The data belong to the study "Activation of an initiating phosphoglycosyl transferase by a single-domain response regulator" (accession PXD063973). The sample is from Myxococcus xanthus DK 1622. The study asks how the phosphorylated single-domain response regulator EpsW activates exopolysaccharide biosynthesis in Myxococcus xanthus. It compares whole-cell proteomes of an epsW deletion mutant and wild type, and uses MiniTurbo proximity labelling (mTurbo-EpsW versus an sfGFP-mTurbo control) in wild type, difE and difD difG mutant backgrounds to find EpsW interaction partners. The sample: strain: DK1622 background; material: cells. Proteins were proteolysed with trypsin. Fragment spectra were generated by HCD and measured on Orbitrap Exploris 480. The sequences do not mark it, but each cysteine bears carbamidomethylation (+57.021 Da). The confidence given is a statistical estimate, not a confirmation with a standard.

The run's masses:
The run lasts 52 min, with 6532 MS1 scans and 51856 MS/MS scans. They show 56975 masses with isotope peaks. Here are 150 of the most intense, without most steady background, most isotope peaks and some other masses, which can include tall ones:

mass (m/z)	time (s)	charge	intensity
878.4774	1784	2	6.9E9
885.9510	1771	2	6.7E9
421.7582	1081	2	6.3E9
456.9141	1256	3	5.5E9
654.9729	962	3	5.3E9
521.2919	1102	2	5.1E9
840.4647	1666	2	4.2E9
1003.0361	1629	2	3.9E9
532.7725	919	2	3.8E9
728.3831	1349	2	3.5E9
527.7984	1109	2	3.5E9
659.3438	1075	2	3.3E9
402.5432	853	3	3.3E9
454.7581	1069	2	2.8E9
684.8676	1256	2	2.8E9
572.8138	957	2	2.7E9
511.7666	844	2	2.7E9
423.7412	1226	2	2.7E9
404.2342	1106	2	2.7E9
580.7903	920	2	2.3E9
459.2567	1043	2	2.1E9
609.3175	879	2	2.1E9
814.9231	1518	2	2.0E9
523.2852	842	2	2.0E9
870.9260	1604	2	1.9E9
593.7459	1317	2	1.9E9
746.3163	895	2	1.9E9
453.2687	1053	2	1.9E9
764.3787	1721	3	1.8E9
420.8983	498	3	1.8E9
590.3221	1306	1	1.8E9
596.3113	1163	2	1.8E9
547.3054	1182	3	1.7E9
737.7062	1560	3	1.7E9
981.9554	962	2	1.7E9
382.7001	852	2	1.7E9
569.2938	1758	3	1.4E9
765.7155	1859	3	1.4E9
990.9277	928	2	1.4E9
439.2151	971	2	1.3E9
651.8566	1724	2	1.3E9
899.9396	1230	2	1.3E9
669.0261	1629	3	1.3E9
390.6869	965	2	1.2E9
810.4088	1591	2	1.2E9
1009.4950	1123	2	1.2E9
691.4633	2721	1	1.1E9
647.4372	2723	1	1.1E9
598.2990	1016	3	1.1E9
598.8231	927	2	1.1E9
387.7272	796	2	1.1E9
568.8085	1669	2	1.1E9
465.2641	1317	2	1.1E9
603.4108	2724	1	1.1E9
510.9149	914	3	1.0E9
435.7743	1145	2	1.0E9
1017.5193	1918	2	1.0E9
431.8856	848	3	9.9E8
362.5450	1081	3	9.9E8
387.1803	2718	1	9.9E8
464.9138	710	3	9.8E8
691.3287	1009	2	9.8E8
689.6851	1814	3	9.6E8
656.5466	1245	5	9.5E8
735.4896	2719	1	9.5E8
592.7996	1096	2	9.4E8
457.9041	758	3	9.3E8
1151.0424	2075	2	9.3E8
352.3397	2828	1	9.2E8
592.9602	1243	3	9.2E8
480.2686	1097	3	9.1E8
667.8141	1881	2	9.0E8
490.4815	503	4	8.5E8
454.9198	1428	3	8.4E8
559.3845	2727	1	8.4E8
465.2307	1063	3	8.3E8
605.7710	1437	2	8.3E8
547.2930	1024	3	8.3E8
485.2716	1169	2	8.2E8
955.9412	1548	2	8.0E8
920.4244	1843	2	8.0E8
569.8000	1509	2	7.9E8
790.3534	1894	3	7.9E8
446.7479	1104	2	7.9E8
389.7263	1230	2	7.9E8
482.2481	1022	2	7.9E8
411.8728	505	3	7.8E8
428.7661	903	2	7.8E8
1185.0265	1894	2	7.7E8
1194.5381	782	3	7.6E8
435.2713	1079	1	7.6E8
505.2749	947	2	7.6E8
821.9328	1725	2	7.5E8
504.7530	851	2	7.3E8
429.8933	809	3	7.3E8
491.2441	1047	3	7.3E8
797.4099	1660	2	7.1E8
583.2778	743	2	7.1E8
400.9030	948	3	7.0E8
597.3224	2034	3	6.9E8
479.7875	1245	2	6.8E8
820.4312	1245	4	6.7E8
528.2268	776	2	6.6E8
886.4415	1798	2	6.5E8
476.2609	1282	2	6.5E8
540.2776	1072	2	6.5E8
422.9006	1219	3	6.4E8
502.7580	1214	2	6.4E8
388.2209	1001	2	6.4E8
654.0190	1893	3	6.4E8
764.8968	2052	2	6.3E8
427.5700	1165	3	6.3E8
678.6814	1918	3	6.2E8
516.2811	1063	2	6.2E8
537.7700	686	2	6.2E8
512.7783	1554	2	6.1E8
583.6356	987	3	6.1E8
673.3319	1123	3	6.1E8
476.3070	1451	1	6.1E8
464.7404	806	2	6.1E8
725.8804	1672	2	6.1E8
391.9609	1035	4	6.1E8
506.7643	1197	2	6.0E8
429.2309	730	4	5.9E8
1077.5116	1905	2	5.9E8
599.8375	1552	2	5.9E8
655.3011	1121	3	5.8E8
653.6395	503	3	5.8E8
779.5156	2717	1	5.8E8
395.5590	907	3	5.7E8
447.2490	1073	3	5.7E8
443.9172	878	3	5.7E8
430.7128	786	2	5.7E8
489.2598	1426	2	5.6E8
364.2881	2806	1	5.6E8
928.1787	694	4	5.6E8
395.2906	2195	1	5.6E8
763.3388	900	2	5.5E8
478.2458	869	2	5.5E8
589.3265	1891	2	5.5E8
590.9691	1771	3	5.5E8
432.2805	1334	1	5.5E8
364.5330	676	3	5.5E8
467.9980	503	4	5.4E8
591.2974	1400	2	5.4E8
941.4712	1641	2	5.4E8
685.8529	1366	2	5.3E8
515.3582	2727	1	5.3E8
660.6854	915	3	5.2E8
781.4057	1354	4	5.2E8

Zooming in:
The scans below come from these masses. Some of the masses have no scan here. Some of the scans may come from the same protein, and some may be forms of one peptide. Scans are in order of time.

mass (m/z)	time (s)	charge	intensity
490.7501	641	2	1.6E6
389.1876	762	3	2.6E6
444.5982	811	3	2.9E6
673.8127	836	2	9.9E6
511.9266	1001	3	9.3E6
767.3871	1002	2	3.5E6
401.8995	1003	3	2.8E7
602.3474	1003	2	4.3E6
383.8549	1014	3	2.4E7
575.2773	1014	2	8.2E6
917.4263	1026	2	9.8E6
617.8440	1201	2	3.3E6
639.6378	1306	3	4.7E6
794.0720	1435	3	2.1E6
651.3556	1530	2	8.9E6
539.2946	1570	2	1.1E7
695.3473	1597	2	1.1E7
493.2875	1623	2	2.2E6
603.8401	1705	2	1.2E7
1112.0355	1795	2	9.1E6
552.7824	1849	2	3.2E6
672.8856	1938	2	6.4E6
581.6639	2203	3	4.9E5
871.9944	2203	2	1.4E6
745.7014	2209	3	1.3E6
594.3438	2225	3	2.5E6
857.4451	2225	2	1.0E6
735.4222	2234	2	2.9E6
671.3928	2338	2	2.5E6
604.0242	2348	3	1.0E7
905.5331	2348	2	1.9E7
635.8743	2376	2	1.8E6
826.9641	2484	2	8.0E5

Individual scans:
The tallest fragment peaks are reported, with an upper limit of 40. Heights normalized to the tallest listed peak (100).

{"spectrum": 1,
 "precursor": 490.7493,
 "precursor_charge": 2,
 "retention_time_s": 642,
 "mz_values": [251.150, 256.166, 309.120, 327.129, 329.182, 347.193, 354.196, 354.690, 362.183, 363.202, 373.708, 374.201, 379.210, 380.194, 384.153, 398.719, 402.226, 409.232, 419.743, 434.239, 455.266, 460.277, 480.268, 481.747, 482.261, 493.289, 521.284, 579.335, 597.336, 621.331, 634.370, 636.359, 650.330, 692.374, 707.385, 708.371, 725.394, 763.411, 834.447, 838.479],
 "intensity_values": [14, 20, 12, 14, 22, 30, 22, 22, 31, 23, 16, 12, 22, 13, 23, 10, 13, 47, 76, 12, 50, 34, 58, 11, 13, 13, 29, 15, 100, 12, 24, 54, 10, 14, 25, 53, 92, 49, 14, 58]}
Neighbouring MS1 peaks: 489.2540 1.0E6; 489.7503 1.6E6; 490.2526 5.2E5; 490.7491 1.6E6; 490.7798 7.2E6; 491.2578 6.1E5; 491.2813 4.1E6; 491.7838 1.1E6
Call: ESQGVAPHR - 99%
Source protein: Peptidase family M22, nonpeptidase-like protein (MXAN_2559, Q1D995)
Fragment matches: 480.268 -> y4; 636.359 -> y6; 409.232 -> y3; 384.153 -> b4-H2O; 579.335 -> y5; 327.129 -> b3-H2O; 374.201 -> y7-NH3++; 481.747 -> p-H2O++

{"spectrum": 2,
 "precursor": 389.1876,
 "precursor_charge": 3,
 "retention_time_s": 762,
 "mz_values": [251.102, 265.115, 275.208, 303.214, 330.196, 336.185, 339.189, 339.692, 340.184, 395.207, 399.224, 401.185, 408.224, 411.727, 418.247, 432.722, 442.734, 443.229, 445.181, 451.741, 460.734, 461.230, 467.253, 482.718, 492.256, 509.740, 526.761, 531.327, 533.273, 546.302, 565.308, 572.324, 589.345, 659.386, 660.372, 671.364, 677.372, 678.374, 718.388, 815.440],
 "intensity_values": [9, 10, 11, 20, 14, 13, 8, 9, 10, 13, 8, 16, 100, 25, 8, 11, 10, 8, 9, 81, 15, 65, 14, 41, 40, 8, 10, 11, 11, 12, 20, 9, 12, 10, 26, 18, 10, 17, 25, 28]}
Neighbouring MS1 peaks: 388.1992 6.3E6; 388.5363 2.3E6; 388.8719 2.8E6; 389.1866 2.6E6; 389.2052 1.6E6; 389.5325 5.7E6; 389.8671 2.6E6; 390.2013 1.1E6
Call: not identified

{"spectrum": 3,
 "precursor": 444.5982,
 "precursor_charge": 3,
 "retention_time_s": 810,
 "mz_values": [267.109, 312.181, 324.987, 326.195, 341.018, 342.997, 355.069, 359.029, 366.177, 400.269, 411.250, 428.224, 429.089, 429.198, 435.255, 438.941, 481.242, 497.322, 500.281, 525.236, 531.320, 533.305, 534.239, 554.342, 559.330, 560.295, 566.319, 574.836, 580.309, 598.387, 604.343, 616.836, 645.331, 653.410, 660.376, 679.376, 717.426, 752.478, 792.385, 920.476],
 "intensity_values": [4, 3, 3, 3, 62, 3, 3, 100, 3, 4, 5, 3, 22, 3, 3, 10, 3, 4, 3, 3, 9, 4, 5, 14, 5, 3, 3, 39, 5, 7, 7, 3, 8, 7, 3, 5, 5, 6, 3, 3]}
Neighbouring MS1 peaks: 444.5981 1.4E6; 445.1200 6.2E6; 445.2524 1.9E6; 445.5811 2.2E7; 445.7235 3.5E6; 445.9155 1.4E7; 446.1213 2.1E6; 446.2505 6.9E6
Call: TLEHVVVGPPRK - 90%
Source protein: Peptidase family M22, nonpeptidase-like protein (MXAN_2559, Q1D995)
Fragment matches: 554.342 -> y5; 653.410 -> y6; 752.478 -> y7; 559.330 -> y10++; 679.376 -> b6; 580.309 -> b5; 497.322 -> y4; 400.269 -> y3; 481.242 -> b4

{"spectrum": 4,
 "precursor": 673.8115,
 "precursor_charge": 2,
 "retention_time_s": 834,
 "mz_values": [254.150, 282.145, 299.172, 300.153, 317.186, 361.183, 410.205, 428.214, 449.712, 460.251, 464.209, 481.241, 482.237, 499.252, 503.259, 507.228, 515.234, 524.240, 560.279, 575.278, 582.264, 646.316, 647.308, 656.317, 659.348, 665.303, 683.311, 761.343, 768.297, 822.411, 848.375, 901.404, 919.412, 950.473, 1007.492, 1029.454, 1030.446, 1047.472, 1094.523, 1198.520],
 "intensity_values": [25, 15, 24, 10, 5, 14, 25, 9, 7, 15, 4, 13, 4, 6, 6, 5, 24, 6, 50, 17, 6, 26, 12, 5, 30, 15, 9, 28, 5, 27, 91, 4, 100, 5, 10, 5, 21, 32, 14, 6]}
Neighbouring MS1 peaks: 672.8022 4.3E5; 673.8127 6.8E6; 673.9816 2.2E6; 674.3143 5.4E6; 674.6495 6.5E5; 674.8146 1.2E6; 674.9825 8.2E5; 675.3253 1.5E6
Call: EGIQASDADVDAR - 99%
Source protein: Trigger factor (tig, Q1DAT1)
Fragment matches: 919.412 -> y9; 848.375 -> y8; 1047.472 -> y10; 761.343 -> y7; 646.316 -> y6; 410.205 -> b4-H2O; 515.234 -> y10-H2O++; 299.172 -> int(GIQ); 1030.446 -> y10-NH3; 575.278 -> y5; 282.145 -> b3-H2O; 665.303 -> p-NH3++; 460.251 -> y4; 361.183 -> y3; 481.241 -> b5-H2O; 300.153 -> b3; 428.214 -> b4; 524.240 -> y10++; 499.252 -> b5; 1029.454 -> y10-H2O; 901.404 -> y9-H2O

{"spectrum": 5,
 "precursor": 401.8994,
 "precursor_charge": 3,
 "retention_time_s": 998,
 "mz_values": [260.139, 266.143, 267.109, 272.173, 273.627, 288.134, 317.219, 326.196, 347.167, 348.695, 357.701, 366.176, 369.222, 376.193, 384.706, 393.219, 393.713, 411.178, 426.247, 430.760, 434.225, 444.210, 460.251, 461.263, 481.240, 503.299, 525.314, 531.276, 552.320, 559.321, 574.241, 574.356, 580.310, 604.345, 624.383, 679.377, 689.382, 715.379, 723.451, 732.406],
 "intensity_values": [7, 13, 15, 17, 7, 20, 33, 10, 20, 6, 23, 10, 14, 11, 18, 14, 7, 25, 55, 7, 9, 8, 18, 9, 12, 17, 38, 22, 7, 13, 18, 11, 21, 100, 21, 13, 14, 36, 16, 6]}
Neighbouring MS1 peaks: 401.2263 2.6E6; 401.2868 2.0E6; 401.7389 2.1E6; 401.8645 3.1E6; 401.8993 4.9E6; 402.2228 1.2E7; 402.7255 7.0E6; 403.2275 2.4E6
Relative to scan 3, this peptide measures about 128.10 Da lighter. Recurring here: scan 3's b4, b5 and b6. Moved by the same mass: scan 3's y3 to 272.173 (y2 here), y4 to 369.222 (y3 here), y5 to 426.247 (y4 here), y6 to 525.314 (y5 here), y7 to 624.383 (y6 here).
Call: TLEHVVVGPPR - 99%
Source protein: Peptidase family M22, nonpeptidase-like protein (MXAN_2559, Q1D995)
Fragment matches: 426.247 -> y4; 525.314 -> y5; 580.310 -> b5; 624.383 -> y6; 272.173 -> y2; 723.451 -> y7; 369.222 -> y3; 679.377 -> b6; 481.240 -> b4; 366.176 -> int(EHV); 430.760 -> y8++

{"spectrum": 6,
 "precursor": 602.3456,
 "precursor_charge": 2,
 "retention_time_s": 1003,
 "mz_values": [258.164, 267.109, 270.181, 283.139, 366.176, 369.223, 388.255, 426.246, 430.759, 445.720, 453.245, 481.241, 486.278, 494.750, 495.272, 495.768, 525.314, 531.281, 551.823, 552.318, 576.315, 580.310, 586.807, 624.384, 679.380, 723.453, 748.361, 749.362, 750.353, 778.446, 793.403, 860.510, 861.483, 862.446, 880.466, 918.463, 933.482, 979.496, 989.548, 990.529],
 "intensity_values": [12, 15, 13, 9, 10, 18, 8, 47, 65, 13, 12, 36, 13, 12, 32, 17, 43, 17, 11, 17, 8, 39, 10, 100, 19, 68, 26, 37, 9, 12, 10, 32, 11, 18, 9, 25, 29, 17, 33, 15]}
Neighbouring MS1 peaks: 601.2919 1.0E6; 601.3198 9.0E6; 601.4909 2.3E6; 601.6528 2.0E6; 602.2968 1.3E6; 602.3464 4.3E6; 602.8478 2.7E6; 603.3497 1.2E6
Same neutral mass as scan 5, at another charge and at about the same time. Recurring here: that scan's b5, b6, y3, y4, y5, y6, y7 and y8++.
Call: TLEHVVVGPPR - 99%
Source protein: Peptidase family M22, nonpeptidase-like protein (MXAN_2559, Q1D995)
Fragment matches: 624.384 -> y6; 723.453 -> y7; 430.759 -> y8++; 426.246 -> y4; 525.314 -> y5; 580.310 -> b5; 481.241 -> b4; 989.548 -> y9; 860.510 -> y8; 679.380 -> b6; 369.223 -> y3; 552.318 -> a5; 267.109 -> int(EH); 486.278 -> y9-H2O++; 778.446 -> b7; 453.245 -> a4; 551.823 -> y10++; 366.176 -> int(EHV)

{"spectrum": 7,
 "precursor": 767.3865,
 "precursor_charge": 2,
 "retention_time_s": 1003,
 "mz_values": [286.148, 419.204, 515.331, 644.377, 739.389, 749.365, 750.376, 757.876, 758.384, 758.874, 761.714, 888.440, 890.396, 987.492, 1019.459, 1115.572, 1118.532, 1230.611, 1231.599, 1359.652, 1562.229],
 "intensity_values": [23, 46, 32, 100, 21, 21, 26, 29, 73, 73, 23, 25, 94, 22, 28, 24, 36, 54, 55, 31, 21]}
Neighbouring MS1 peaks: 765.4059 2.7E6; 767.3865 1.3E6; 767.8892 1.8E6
Call: FRDQVEDEVIQR - 99%
Source protein: Trigger factor (tig, Q1DAT1)
Fragment matches: 644.377 -> y5; 890.396 -> b7; 758.384 -> p-H2O++; 758.874 -> p-NH3++; 1231.599 -> b10; 1230.611 -> y10; 419.204 -> b3; 1118.532 -> b9; 515.331 -> y4; 1359.652 -> b11; 1019.459 -> b8; 888.440 -> y7; 1115.572 -> y9; 286.148 -> y2-NH3; 987.492 -> y8

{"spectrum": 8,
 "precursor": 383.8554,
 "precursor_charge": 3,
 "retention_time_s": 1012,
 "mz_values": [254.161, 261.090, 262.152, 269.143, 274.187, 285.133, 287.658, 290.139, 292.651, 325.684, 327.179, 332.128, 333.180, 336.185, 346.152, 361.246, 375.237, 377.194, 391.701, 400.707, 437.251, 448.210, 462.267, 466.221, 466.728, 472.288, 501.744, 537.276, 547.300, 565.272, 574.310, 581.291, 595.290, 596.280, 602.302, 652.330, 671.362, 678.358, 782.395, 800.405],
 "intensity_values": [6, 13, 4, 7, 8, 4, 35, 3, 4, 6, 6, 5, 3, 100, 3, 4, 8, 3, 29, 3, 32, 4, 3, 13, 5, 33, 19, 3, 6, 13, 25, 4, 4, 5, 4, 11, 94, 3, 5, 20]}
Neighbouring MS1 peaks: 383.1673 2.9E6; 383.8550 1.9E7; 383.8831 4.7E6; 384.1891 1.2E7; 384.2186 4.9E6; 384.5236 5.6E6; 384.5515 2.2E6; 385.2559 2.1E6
Call: FAMEPHYVR - 99%
Source protein: Peptidase family M22, nonpeptidase-like protein (MXAN_2559, Q1D995)
Fragment matches: 336.185 -> y5++; 671.362 -> y5; 287.658 -> y4++; 437.251 -> y3; 391.701 -> y6-H2O++; 574.310 -> y4; 800.405 -> y6; 501.744 -> y8++; 261.090 -> int(ME); 274.187 -> y2; 782.395 -> y6-H2O; 332.128 -> int(AME); 400.707 -> y6++

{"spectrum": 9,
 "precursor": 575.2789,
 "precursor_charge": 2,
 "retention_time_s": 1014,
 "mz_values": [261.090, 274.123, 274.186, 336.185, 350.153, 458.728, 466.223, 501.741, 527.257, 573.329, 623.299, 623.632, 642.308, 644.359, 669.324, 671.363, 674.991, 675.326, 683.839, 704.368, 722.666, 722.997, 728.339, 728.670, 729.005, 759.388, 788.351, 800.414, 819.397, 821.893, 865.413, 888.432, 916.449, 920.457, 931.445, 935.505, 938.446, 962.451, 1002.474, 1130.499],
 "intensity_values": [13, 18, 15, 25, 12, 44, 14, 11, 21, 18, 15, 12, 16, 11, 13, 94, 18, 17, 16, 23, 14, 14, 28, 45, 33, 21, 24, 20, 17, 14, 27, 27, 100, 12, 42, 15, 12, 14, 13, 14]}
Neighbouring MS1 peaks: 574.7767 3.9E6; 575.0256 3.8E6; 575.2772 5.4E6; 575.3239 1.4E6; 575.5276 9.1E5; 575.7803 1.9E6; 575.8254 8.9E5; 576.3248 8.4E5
The same neutral mass as scan 8, in a different charge state and at about the same time. The peaks in common include that scan's y2, y5, y5++, y6 and y8++.
Call: FAMEPHYVR - 99%
Source protein: Peptidase family M22, nonpeptidase-like protein (MXAN_2559, Q1D995)
Fragment matches: 671.363 -> y5; 931.445 -> y7; 336.185 -> y5++; 800.414 -> y6; 274.186 -> y2; 466.223 -> y7++; 1002.474 -> y8; 350.153 -> b3; 501.741 -> y8++

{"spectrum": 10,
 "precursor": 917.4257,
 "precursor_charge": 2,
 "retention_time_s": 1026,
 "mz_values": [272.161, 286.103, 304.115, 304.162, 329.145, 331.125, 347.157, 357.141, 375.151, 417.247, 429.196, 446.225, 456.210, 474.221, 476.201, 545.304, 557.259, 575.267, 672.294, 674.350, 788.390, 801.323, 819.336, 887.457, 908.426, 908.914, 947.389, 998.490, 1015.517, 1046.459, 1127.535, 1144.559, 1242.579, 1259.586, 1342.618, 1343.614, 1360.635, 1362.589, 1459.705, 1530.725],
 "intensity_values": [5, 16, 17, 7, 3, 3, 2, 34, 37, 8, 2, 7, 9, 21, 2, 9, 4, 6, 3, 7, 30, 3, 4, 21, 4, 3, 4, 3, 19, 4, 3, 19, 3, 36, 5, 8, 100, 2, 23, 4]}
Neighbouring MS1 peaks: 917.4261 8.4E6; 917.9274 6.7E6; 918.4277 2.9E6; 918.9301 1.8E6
Call: SDTAVTDEQVNEQLER - 99%
Source protein: Trigger factor (tig, Q1DAT1)
Fragment matches: 1360.635 -> y11; 375.151 -> b4; 1259.586 -> y10; 357.141 -> b4-H2O; 788.390 -> y6; 1459.705 -> y12; 887.457 -> y7; 474.221 -> b5; 1144.559 -> y9; 1015.517 -> y8; 304.115 -> b3; 286.103 -> b3-H2O; 545.304 -> y4; 456.210 -> b5-H2O; 417.247 -> y3; 1343.614 -> y11-NH3; 446.225 -> a5; 304.162 -> y2; 674.350 -> y5; 575.267 -> b6; 1342.618 -> y11-H2O; 272.161 -> int(TAV); 557.259 -> b6-H2O; 947.389 -> b9; 819.336 -> b8; 908.426 -> p-H2O++; 1046.459 -> b10; 908.914 -> p-NH3++; 801.323 -> b8-H2O; 998.490 -> y8-NH3; 1127.535 -> y9-NH3; 347.157 -> a4

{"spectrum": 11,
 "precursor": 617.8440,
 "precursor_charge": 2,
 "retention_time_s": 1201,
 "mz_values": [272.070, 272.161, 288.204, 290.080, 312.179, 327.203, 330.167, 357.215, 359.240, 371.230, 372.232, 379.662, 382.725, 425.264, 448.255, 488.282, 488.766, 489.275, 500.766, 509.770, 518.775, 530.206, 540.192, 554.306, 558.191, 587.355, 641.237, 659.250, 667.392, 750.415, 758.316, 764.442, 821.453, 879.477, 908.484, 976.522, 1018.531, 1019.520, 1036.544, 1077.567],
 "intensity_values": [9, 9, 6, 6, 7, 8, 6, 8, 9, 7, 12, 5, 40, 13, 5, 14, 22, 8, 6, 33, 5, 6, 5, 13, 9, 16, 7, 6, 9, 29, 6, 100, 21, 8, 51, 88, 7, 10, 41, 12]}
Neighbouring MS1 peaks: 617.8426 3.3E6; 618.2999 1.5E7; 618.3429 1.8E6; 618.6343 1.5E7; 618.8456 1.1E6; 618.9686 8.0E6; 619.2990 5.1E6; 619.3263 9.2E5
Call: VVQSAYVEAIR - 99%
Source protein: Trigger factor (tig, Q1DAT1)
Fragment matches: 908.484 -> y8; 1036.544 -> y9; 509.770 -> y9-H2O++; 750.415 -> y6; 821.453 -> y7; 587.355 -> y5; 488.282 -> y4; 1019.520 -> y9-NH3; 359.240 -> y3; 327.203 -> b3; 1018.531 -> y9-H2O; 288.204 -> y2; 518.775 -> y9++

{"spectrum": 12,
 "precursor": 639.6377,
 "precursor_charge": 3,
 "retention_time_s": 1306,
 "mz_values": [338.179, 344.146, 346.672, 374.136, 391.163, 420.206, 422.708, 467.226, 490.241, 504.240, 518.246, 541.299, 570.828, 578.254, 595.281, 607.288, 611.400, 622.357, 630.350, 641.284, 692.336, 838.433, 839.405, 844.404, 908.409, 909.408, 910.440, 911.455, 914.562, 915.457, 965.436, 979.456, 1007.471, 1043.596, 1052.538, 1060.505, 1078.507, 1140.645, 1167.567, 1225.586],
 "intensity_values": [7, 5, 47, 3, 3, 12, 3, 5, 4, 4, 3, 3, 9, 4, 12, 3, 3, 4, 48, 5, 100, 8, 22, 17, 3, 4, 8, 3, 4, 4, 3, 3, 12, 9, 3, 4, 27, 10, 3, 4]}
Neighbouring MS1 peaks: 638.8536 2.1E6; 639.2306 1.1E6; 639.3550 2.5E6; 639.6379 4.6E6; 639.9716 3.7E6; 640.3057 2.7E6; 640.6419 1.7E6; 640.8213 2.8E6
Call: VGESKDIDYAFPQEYR - 99%
Source protein: Trigger factor (tig, Q1DAT1)
Fragment matches: 692.336 -> y5; 346.672 -> y5++; 1078.507 -> b10; 839.405 -> y6; 844.404 -> b8; 595.281 -> y4; 1007.471 -> b9; 420.206 -> y6++; 910.440 -> y7; 338.179 -> y2; 467.226 -> y3; 344.146 -> int(DID); 909.408 -> y15++; 578.254 -> y4-NH3; 504.240 -> b9++; 1060.505 -> b10-H2O; 1225.586 -> b11; 422.708 -> b8++

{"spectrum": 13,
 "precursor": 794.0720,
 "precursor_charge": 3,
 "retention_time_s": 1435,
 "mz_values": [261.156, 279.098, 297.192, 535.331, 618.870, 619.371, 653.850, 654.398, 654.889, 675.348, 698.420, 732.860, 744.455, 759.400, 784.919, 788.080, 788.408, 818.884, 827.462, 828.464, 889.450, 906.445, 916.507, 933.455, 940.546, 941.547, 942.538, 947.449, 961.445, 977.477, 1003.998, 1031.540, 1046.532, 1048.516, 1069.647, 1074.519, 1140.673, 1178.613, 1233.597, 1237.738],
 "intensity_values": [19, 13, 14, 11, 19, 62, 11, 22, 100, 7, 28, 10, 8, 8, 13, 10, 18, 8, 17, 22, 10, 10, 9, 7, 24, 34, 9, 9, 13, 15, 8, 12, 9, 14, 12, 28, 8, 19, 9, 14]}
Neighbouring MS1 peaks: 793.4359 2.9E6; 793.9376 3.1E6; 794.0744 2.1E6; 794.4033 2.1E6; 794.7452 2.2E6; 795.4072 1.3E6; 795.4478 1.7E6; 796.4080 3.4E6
Call: unknown

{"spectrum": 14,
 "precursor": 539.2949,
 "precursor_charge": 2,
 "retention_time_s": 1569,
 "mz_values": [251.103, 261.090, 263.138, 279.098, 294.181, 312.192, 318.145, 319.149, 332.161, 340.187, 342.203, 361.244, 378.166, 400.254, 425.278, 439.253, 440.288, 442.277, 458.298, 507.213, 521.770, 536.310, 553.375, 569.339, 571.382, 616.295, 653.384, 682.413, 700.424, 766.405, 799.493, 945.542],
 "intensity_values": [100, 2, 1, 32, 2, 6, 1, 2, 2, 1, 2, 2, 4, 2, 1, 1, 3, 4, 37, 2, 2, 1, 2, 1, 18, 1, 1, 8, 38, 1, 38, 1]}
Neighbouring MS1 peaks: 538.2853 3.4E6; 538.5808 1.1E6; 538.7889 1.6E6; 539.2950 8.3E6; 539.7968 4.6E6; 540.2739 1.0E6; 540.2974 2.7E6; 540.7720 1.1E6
Call: DYVELPLTK - 99%
Source protein: Trigger factor (tig, Q1DAT1)
Fragment matches: 251.103 -> a2; 700.424 -> y6; 799.493 -> y7; 458.298 -> y4; 279.098 -> b2; 571.382 -> y5; 682.413 -> y6-H2O; 312.192 -> int(PLT); 378.166 -> b3; 440.288 -> y4-H2O; 553.375 -> y5-H2O; 261.090 -> b2-H2O; 400.254 -> y7++; 342.203 -> y6-NH3++; 294.181 -> int(PLT-H2O); 361.244 -> y3; 507.213 -> b4; 340.187 -> int(ELP); 263.138 -> int(YV); 439.253 -> int(VELP); 425.278 -> int(LPLT)

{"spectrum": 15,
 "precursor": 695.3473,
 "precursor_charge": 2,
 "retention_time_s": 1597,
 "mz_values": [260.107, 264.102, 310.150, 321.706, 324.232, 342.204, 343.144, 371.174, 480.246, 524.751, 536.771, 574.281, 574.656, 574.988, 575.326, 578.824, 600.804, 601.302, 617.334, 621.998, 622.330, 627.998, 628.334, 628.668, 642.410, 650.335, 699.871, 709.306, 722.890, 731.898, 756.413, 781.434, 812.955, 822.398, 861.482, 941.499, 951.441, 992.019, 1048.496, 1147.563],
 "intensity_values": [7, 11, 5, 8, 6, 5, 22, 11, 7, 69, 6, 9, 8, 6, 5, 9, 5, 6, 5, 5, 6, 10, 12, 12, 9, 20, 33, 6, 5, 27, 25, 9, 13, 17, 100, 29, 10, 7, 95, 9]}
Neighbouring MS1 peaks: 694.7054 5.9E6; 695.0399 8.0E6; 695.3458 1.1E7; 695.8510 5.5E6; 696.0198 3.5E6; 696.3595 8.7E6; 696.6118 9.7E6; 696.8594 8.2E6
Call: EIVPELNDDFAK - 99%
Source protein: Trigger factor (tig, Q1DAT1)
Fragment matches: 1048.496 -> y9; 524.751 -> y9++; 822.398 -> y7; 951.441 -> y8; 1147.563 -> y10; 574.281 -> y10++; 480.246 -> y4; 709.306 -> y6; 342.204 -> b3

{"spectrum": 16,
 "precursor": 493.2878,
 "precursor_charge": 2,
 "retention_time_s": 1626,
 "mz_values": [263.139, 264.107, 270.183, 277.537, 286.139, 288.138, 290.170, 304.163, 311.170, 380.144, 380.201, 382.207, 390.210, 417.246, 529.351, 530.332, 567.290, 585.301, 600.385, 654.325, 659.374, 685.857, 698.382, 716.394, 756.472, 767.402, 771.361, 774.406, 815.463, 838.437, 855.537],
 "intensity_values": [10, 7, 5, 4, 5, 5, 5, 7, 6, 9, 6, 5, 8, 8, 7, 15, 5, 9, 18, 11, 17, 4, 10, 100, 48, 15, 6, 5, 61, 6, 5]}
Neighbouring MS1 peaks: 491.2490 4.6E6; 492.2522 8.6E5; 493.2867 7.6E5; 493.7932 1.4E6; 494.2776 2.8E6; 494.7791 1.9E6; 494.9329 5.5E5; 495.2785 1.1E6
Call: GIVGELLER - 99%
Source protein: Peptidase family M22, nonpeptidase-like protein (MXAN_2559, Q1D995)
Fragment matches: 716.394 -> y6; 815.463 -> y7; 659.374 -> y5; 530.332 -> y4; 698.382 -> y6-H2O; 417.246 -> y3; 304.163 -> y2; 286.139 -> int(VGE); 270.183 -> b3

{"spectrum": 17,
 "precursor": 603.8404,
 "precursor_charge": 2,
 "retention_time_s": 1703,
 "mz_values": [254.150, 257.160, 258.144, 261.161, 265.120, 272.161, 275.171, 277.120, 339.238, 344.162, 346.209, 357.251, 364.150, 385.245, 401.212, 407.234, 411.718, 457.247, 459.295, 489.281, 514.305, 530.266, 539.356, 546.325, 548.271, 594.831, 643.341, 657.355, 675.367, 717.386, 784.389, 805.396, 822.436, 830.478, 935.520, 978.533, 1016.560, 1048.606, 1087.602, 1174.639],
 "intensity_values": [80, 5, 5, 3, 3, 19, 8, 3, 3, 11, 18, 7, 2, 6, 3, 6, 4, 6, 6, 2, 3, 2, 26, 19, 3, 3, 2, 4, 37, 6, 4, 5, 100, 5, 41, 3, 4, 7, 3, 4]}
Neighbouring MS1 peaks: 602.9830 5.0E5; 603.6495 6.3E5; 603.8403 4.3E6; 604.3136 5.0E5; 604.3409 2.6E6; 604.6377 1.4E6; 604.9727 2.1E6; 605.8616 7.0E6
Call: GTLLFESIAQK - 99%
Source protein: Trigger factor (tig, Q1DAT1)
Fragment matches: 822.436 -> y7; 254.150 -> b3-H2O; 935.520 -> y8; 675.367 -> y6; 272.161 -> b3; 546.325 -> y5; 346.209 -> y3; 275.171 -> y2; 357.251 -> a4; 1048.606 -> y9; 385.245 -> b4; 459.295 -> y4; 258.144 -> y2-NH3; 257.160 -> y2-H2O; 411.718 -> y7++; 657.355 -> y6-H2O; 594.831 -> p-H2O++; 261.161 -> int(LF); 514.305 -> b5-H2O; 277.120 -> int(FE); 364.150 -> int(FES); 643.341 -> b6-H2O

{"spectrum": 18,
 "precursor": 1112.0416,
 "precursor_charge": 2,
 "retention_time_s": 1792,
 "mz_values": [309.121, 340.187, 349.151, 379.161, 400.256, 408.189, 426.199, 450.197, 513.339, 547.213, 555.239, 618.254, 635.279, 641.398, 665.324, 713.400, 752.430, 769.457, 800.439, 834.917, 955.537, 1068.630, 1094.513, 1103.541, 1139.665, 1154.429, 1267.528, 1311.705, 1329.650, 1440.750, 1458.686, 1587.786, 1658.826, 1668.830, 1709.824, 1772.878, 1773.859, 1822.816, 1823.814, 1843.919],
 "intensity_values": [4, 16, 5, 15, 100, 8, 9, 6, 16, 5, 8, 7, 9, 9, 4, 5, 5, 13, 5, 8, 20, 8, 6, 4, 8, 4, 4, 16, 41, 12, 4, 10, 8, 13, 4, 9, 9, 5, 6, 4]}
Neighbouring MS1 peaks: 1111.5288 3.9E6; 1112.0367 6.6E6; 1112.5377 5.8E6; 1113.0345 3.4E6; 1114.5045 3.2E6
Call: (pyro)-QGGTVEPLEPETAMSPAEVAAR - 90%
Source protein: Peptidase family M22, nonpeptidase-like protein (MXAN_2559, Q1D995)
Fragment matches: 1329.650 -> y13; 340.187 -> int(EPL); 1668.830 -> y16; 426.199 -> b5; 635.279 -> b7-NH3; 834.917 -> y16++; 555.239 -> b6; 408.189 -> b5-H2O; 800.439 -> y8; 713.400 -> y7; 1458.686 -> y14; 1103.541 -> y11; 665.324 -> y13++; 309.121 -> b4-H2O
Looks chimeric with: SQYANAM(ox)EGDALWQQLPVGK (2+, m/z 1111.53): 379.161 -> b3; 400.256 -> y4; 450.197 -> b4; 513.339 -> y5; 641.398 -> y6; 769.457 -> y7; 955.537 -> y8; 1139.665 -> y10; 1267.528 -> b12; 1311.705 -> y12; 1440.750 -> y13; 1587.786 -> y14; 1658.826 -> y15; 1822.816 -> b16

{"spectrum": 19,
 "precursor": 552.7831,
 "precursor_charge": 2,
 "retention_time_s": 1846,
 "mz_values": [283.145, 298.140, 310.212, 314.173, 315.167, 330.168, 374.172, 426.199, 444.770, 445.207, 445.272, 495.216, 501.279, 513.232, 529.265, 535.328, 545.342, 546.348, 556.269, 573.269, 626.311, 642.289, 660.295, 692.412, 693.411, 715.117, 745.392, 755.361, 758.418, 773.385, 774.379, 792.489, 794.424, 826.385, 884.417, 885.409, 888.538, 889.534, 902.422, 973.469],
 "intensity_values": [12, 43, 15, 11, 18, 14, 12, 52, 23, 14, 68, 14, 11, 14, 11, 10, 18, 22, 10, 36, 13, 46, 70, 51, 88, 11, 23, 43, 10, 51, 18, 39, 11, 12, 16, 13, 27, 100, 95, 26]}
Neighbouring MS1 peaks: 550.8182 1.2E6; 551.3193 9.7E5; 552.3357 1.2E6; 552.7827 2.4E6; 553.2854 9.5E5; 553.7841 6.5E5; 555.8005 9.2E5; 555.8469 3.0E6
Call: FPEAQSLEAL - 98%
Source protein: Peptidase family M22, nonpeptidase-like protein (MXAN_2559, Q1D995)
Fragment matches: 902.422 -> b8; 660.295 -> b6; 445.272 -> y4; 426.199 -> int(PEAQ); 773.385 -> b7; 642.289 -> b6-H2O; 755.361 -> b7-H2O; 298.140 -> int(PEA); 573.269 -> b5; 973.469 -> b9; 745.392 -> a7; 884.417 -> b8-H2O; 330.168 -> int(SLE); 513.232 -> int(PEAQS); 445.207 -> b4; 885.409 -> b8-NH3; 374.172 -> b3; 314.173 -> y3-H2O

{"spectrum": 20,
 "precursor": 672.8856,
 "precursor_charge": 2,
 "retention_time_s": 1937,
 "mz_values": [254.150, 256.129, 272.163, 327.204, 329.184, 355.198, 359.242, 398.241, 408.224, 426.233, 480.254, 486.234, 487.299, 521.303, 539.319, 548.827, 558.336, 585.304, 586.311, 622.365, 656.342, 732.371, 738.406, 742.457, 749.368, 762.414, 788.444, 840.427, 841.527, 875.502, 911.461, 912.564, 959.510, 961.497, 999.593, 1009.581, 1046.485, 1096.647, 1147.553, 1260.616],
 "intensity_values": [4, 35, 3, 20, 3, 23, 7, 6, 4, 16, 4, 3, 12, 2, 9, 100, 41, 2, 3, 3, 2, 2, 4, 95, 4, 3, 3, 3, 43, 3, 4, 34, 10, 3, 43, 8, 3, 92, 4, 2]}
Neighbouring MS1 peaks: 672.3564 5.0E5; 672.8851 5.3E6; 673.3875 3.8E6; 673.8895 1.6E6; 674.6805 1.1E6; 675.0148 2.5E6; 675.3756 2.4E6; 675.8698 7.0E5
Call: TFPSAVALAQLAR - 99%
Source protein: Peptidase family M22, nonpeptidase-like protein (MXAN_2559, Q1D995)
Fragment matches: 548.827 -> y11++; 742.457 -> y7; 1096.647 -> y11; 999.593 -> y10; 841.527 -> y8; 558.336 -> y5; 256.129 -> int(PSA); 912.564 -> y9; 355.198 -> int(PSAV); 426.233 -> int(PSAVA); 487.299 -> y4; 539.319 -> int(PSAVAL); 359.242 -> y3; 486.234 -> b5-H2O; 622.365 -> y12++; 329.184 -> int(SAVA); 585.304 -> b6-H2O; 656.342 -> b7-H2O

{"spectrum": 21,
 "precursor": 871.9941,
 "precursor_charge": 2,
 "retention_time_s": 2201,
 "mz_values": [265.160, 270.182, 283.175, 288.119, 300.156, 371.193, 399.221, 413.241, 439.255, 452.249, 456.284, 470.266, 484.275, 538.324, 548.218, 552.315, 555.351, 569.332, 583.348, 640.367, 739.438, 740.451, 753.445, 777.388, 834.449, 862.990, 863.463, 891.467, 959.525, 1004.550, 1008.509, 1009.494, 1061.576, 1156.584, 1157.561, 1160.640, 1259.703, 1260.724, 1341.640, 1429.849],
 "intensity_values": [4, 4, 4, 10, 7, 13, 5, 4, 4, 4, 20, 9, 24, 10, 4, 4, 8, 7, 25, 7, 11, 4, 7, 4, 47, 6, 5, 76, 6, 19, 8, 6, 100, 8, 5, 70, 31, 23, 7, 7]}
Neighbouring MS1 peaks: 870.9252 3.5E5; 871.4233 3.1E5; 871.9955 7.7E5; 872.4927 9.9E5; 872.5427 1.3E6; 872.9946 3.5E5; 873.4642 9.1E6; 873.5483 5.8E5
Call: ALEGLVVGLGPGSFTGLR - 90%
Source protein: Peptidase family M22, nonpeptidase-like protein (MXAN_2559, Q1D995)
Fragment matches: 1061.576 -> y11; 891.467 -> y9; 1160.640 -> y12; 834.449 -> y8; 1259.703 -> y13; 583.348 -> b6; 484.275 -> b5; 456.284 -> a5; 1004.550 -> y10; 371.193 -> b4; 739.438 -> b8; 555.351 -> a6; 300.156 -> int(LEG); 862.990 -> p-H2O++; 399.221 -> int(EGLV); 270.182 -> int(GLV); 413.241 -> int(LEGL)

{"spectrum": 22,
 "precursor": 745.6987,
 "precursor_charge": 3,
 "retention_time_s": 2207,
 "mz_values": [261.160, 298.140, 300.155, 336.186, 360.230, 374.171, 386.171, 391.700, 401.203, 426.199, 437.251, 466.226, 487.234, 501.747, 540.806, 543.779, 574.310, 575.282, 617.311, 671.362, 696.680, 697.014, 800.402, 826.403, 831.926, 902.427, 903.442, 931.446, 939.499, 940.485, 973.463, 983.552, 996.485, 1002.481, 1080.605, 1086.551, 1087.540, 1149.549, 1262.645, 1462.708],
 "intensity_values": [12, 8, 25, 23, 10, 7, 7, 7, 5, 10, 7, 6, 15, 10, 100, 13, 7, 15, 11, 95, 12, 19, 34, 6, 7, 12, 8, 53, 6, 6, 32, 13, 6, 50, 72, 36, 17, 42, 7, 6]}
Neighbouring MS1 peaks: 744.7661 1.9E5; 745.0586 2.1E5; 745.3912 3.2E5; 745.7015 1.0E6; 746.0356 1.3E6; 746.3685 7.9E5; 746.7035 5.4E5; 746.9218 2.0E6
Against scan 8, this peptide measures about 1085.53 Da heavier. The peaks in common include that scan's y3, y4, y5, y5++, y6 and y8++.
Call: FPEAQSLEALFAMEPHYVR - 98%
Source protein: Peptidase family M22, nonpeptidase-like protein (MXAN_2559, Q1D995)
Fragment matches: 671.362 -> y5; 931.446 -> y7; 1002.481 -> y8; 1149.549 -> y9; 1086.551 -> b10; 800.402 -> y6; 973.463 -> b9; 336.186 -> y5++; 697.014 -> y18+++ isotope; 575.282 -> y9++; 902.427 -> b8; 696.680 -> y18+++; 261.160 -> int(LF); 426.199 -> int(PEAQ); 501.747 -> y8++; 298.140 -> int(PEA); 437.251 -> y3; 374.171 -> b3; 1262.645 -> y10; 391.700 -> y6-H2O++; 831.926 -> y14++; 574.310 -> y4; 466.226 -> y7++; 1462.708 -> y12; 401.203 -> int(SLEA)

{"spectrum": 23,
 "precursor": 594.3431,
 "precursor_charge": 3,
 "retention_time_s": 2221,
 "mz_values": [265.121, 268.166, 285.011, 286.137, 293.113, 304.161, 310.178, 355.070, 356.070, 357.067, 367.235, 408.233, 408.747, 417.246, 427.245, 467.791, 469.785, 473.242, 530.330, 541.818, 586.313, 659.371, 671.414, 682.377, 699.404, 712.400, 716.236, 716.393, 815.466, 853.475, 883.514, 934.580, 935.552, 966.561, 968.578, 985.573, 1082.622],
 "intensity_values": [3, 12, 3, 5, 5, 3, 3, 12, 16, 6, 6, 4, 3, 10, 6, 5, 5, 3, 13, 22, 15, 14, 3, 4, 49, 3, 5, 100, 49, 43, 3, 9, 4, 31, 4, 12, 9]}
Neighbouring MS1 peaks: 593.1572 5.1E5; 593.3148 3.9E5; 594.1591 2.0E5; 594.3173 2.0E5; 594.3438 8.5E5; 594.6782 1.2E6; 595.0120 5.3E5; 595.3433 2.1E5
Compared with scan 16, the neutral mass is about 795.45 Da heavier. Recurring here: that scan's y2, y3, y4, y5, y6 and y7.
Call: KQSELLPGIVGELLER - 99%
Source protein: Peptidase family M22, nonpeptidase-like protein (MXAN_2559, Q1D995)
Fragment matches: 716.393 -> y6; 699.404 -> b6; 815.466 -> y7; 853.475 -> b8; 966.561 -> b9; 541.818 -> y10++; 586.313 -> b5; 659.371 -> y5; 530.330 -> y4; 985.573 -> y9; 268.166 -> int(LPG); 417.246 -> y3; 1082.622 -> y10; 367.235 -> int(PGIV); 427.245 -> b8++; 286.137 -> int(VGE); 682.377 -> b6-NH3; 408.233 -> y7++; 473.242 -> b4; 671.414 -> a6; 304.161 -> y2

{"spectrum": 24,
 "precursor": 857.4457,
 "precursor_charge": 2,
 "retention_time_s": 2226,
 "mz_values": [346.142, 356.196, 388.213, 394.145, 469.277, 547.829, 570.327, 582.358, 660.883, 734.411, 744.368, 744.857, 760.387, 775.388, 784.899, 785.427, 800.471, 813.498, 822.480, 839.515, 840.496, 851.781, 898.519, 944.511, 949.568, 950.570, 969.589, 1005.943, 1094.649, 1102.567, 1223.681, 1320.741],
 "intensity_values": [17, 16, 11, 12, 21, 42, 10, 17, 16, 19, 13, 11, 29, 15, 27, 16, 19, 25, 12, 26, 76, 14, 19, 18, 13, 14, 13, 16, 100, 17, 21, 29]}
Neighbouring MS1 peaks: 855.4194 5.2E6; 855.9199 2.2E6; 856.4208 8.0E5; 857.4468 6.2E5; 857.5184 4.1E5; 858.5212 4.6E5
Call: MDFPEPVIDIAIEPK - 90%
Source protein: Elongation factor G 2 (fusA2, Q1D777)
Fragment matches: 1094.649 -> y10; 547.829 -> y10++; 1320.741 -> y12; 1223.681 -> y11; 734.411 -> y13++; 898.519 -> y8; 660.883 -> y12++; 394.145 -> b3

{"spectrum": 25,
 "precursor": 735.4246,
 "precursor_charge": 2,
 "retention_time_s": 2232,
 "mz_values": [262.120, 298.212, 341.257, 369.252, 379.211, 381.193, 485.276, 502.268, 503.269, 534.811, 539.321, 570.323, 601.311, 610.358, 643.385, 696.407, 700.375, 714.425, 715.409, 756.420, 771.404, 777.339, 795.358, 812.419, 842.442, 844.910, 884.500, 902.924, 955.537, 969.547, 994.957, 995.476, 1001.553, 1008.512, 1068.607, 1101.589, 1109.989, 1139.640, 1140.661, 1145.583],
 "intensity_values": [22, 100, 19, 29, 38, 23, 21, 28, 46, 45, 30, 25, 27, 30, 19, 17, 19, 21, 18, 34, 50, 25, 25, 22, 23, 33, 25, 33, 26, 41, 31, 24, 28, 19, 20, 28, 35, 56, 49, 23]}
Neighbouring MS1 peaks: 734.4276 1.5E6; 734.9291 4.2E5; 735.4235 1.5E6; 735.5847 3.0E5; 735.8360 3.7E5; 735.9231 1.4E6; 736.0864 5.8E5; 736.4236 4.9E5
Call: LLAAPTFPSAVALAQ - 80%
Source protein: Peptidase family M22, nonpeptidase-like protein (MXAN_2559, Q1D995), if the peptide is right
Fragment matches: 298.212 -> b3; 1139.640 -> b12; 969.547 -> b10; 756.420 -> y8; 539.321 -> int(PSAVAL); 369.252 -> b4; 1101.589 -> y11; 714.425 -> b7; 1068.607 -> b11; 341.257 -> a4; 696.407 -> b7-H2O

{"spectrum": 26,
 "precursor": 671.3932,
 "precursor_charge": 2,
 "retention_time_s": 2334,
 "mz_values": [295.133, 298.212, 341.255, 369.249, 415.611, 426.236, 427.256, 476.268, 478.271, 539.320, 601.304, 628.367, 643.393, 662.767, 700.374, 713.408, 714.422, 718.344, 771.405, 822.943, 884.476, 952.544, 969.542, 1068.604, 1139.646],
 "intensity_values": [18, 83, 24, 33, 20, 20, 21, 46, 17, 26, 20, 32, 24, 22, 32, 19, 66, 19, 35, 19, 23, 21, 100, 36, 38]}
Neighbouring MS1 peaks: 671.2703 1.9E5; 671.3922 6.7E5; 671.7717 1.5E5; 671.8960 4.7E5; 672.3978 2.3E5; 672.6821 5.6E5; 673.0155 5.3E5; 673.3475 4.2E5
Call: LLAAPTFPSAVALA - 90%
Source protein: Peptidase family M22, nonpeptidase-like protein (MXAN_2559, Q1D995)
Fragment matches: 969.542 -> b10; 298.212 -> b3; 714.422 -> b7; 1139.646 -> b12; 1068.604 -> b11; 369.249 -> b4; 628.367 -> y7; 539.320 -> int(PSAVAL); 341.255 -> a4; 426.236 -> int(PSAVA)

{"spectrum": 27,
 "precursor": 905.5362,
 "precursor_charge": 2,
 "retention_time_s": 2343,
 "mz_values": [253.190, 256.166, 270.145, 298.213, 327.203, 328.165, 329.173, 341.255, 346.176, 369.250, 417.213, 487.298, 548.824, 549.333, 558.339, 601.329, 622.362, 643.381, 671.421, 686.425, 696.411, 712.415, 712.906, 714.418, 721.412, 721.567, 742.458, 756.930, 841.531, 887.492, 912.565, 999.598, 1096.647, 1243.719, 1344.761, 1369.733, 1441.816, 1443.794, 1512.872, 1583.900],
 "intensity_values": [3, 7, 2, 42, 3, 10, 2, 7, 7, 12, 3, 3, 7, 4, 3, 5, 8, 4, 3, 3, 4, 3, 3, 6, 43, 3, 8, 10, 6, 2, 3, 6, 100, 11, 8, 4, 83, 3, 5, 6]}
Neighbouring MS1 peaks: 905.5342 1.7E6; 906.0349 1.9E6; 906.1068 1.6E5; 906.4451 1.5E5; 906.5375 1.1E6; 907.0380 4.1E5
Relative to scan 20, the neutral mass is about 465.30 Da heavier. Recurring here: scan 20's y5, y7, y8, y9, y10, y11, y11++ and y12++.
Call: LLAAPTFPSAVALAQLAR - 99%
Source protein: Peptidase family M22, nonpeptidase-like protein (MXAN_2559, Q1D995)
Fragment matches: 1096.647 -> y11; 1441.816 -> y14; 721.412 -> y14++; 298.213 -> b3; 369.250 -> b4; 1243.719 -> y12; 756.930 -> y15++; 328.165 -> int(PTF-H2O); 1344.761 -> y13; 742.458 -> y7; 622.362 -> y12++; 256.166 -> int(LAA); 548.824 -> y11++; 346.176 -> int(PTF); 341.255 -> a4; 841.531 -> y8; 714.418 -> b7; 999.598 -> y10; 1583.900 -> y16; 696.411 -> b7-H2O; 417.213 -> int(APTF); 671.421 -> y6; 558.339 -> y5; 712.906 -> y14-NH3++; 487.298 -> y4; 912.565 -> y9; 686.425 -> a7; 270.145 -> int(APT)

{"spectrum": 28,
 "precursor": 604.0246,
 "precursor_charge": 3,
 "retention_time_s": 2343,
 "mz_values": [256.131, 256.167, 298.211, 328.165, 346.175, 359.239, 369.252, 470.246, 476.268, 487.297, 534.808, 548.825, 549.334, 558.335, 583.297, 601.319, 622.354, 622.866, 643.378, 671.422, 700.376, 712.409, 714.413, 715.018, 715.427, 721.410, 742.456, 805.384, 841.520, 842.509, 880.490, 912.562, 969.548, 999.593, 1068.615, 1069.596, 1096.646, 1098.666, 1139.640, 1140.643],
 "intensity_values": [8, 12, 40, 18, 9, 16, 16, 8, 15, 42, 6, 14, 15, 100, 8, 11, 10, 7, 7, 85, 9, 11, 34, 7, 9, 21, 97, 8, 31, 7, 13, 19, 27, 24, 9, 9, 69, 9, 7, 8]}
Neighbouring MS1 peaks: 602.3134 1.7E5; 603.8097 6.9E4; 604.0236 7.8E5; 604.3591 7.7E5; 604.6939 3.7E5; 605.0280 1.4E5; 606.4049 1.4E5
The same neutral mass as scan 27, in a different charge state and at about the same time. The peaks in common include scan 27's y7, y8, y9, y10, y11, y11++, y12++ and y14++.
Call: LLAAPTFPSAVALAQLAR - 99%
Source protein: Peptidase family M22, nonpeptidase-like protein (MXAN_2559, Q1D995)
Fragment matches: 558.335 -> y5; 742.456 -> y7; 671.422 -> y6; 1096.646 -> y11; 487.297 -> y4; 298.211 -> b3; 714.413 -> b7; 841.520 -> y8; 969.548 -> b10; 999.593 -> y10; 721.410 -> y14++; 912.562 -> y9; 328.165 -> int(PTF-H2O); 359.239 -> y3; 369.252 -> b4; 549.334 -> b6-H2O; 548.825 -> y11++; 880.490 -> b9-H2O; 256.167 -> int(LAA); 712.409 -> y14-H2O++; 622.354 -> y12++; 1068.615 -> b11; 346.175 -> int(PTF); 1140.643 -> b12 isotope; 1139.640 -> b12

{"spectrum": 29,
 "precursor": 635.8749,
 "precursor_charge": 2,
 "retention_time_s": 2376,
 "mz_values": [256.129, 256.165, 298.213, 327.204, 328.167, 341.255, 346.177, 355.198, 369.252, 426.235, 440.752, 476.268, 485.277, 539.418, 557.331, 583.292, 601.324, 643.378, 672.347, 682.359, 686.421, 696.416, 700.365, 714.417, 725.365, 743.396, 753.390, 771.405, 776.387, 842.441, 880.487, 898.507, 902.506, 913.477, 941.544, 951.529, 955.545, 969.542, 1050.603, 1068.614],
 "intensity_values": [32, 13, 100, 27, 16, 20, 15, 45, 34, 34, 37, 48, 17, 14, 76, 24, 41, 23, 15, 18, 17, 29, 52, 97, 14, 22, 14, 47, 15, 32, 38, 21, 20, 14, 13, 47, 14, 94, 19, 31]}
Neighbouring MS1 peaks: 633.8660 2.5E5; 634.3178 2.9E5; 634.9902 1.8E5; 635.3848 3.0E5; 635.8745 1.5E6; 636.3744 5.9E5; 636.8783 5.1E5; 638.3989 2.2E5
Against scan 26, the neutral mass is about 71.04 Da lighter. Recurring here: scan 26's b3, b4, b7, b10 and b11. Shifted by that mass: that scan's y7 to 557.331 (y6 here).
Call: LLAAPTFPSAVAL - 99%
Source protein: Peptidase family M22, nonpeptidase-like protein (MXAN_2559, Q1D995)
Fragment matches: 298.213 -> b3; 714.417 -> b7; 969.542 -> b10; 557.331 -> y6; 951.529 -> b10-H2O; 355.198 -> int(PSAV); 880.487 -> b9-H2O; 369.252 -> b4; 426.235 -> int(PSAVA); 256.129 -> int(PSA); 1068.614 -> b11; 696.416 -> b7-H2O; 898.507 -> b9; 902.506 -> y9; 341.255 -> a4; 1050.603 -> b11-H2O; 686.421 -> a7; 328.167 -> int(PTF-H2O); 346.177 -> int(PTF); 941.544 -> a10; 256.165 -> int(LAA)

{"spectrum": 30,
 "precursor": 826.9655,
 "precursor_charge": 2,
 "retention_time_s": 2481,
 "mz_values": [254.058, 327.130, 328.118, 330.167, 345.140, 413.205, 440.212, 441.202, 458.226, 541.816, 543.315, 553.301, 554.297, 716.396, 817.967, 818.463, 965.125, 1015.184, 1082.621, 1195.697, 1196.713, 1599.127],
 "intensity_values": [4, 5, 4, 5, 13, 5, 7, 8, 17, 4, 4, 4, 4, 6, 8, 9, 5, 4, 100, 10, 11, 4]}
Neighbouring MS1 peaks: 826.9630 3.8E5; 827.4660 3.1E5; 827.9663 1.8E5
Relative to scan 23, the neutral mass is about 128.09 Da lighter. Recurring here: scan 23's y6, y10 and y10++. Shifted by that mass: scan 23's b5 to 458.226 (b4 here).
Call: QSELLPGIVGELLER - 90%
Source protein: Peptidase family M22, nonpeptidase-like protein (MXAN_2559, Q1D995)
Fragment matches: 1082.621 -> y10; 458.226 -> b4; 345.140 -> b3; 1195.697 -> y11; 818.463 -> p-NH3++; 441.202 -> b4-NH3; 817.967 -> p-H2O++; 440.212 -> b4-H2O; 716.396 -> y6; 330.167 -> int(SEL); 327.130 -> b3-H2O; 553.301 -> b5-H2O; 328.118 -> b3-NH3; 541.816 -> y10++

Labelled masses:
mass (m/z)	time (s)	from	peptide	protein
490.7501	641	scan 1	ESQGVAPHR	Peptidase family M22, nonpeptidase-like protein (Q1D995)
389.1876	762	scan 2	no label	-
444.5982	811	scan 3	TLEHVVVGPPRK	Peptidase family M22, nonpeptidase-like protein (Q1D995)
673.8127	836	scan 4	EGIQASDADVDAR	tig
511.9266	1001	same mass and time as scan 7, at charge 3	FRDQVEDEVIQR	tig
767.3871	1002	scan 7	FRDQVEDEVIQR	tig
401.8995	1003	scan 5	TLEHVVVGPPR	Peptidase family M22, nonpeptidase-like protein (Q1D995)
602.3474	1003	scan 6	TLEHVVVGPPR	Peptidase family M22, nonpeptidase-like protein (Q1D995)
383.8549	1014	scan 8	FAMEPHYVR	Peptidase family M22, nonpeptidase-like protein (Q1D995)
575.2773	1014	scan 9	FAMEPHYVR	Peptidase family M22, nonpeptidase-like protein (Q1D995)
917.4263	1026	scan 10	SDTAVTDEQVNEQLER	tig
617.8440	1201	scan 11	VVQSAYVEAIR	tig
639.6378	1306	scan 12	VGESKDIDYAFPQEYR	tig
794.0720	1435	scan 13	no label	-
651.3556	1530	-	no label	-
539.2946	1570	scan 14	DYVELPLTK	tig
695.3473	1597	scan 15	EIVPELNDDFAK	tig
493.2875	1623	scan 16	GIVGELLER	Peptidase family M22, nonpeptidase-like protein (Q1D995)
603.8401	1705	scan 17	GTLLFESIAQK	tig
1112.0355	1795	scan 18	(pyro)-QGGTVEPLEPETAMSPAEVAAR	Peptidase family M22, nonpeptidase-like protein (Q1D995)
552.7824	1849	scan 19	FPEAQSLEAL	Peptidase family M22, nonpeptidase-like protein (Q1D995)
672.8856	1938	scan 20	TFPSAVALAQLAR	Peptidase family M22, nonpeptidase-like protein (Q1D995)
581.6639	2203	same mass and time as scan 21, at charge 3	ALEGLVVGLGPGSFTGLR	Peptidase family M22, nonpeptidase-like protein (Q1D995)
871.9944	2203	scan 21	ALEGLVVGLGPGSFTGLR	Peptidase family M22, nonpeptidase-like protein (Q1D995)
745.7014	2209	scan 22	FPEAQSLEALFAMEPHYVR	Peptidase family M22, nonpeptidase-like protein (Q1D995)
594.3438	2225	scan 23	KQSELLPGIVGELLER	Peptidase family M22, nonpeptidase-like protein (Q1D995)
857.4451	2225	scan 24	MDFPEPVIDIAIEPK	fusA2
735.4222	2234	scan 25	LLAAPTFPSAVALAQ (uncertain)	Peptidase family M22, nonpeptidase-like protein (Q1D995), if the peptide is right
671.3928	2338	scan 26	LLAAPTFPSAVALA	Peptidase family M22, nonpeptidase-like protein (Q1D995)
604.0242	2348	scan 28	LLAAPTFPSAVALAQLAR	Peptidase family M22, nonpeptidase-like protein (Q1D995)
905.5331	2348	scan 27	LLAAPTFPSAVALAQLAR	Peptidase family M22, nonpeptidase-like protein (Q1D995)
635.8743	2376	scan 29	LLAAPTFPSAVAL	Peptidase family M22, nonpeptidase-like protein (Q1D995)
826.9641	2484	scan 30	QSELLPGIVGELLER	Peptidase family M22, nonpeptidase-like protein (Q1D995)

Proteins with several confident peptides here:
- Scans 1, 3, 5, 6, 8, 9, 16, 18, 19, 20, 21, 22, 23, 26, 27, 28, 29 and 30: 15 peptides of Peptidase family M22, nonpeptidase-like protein (MXAN_2559, Q1D995). These scans cover residues 37-63, 70-87, 142-163 and 185-230 of its 255 residues. Scan 25 may belong here too.
- Scans 4, 7, 10, 11, 12, 14, 15 and 17: 8 peptides of Trigger factor (tig, Q1DAT1). These scans cover residues 58-80, 119-143, 209-224, 245-256 and 354-377 of its 425 residues.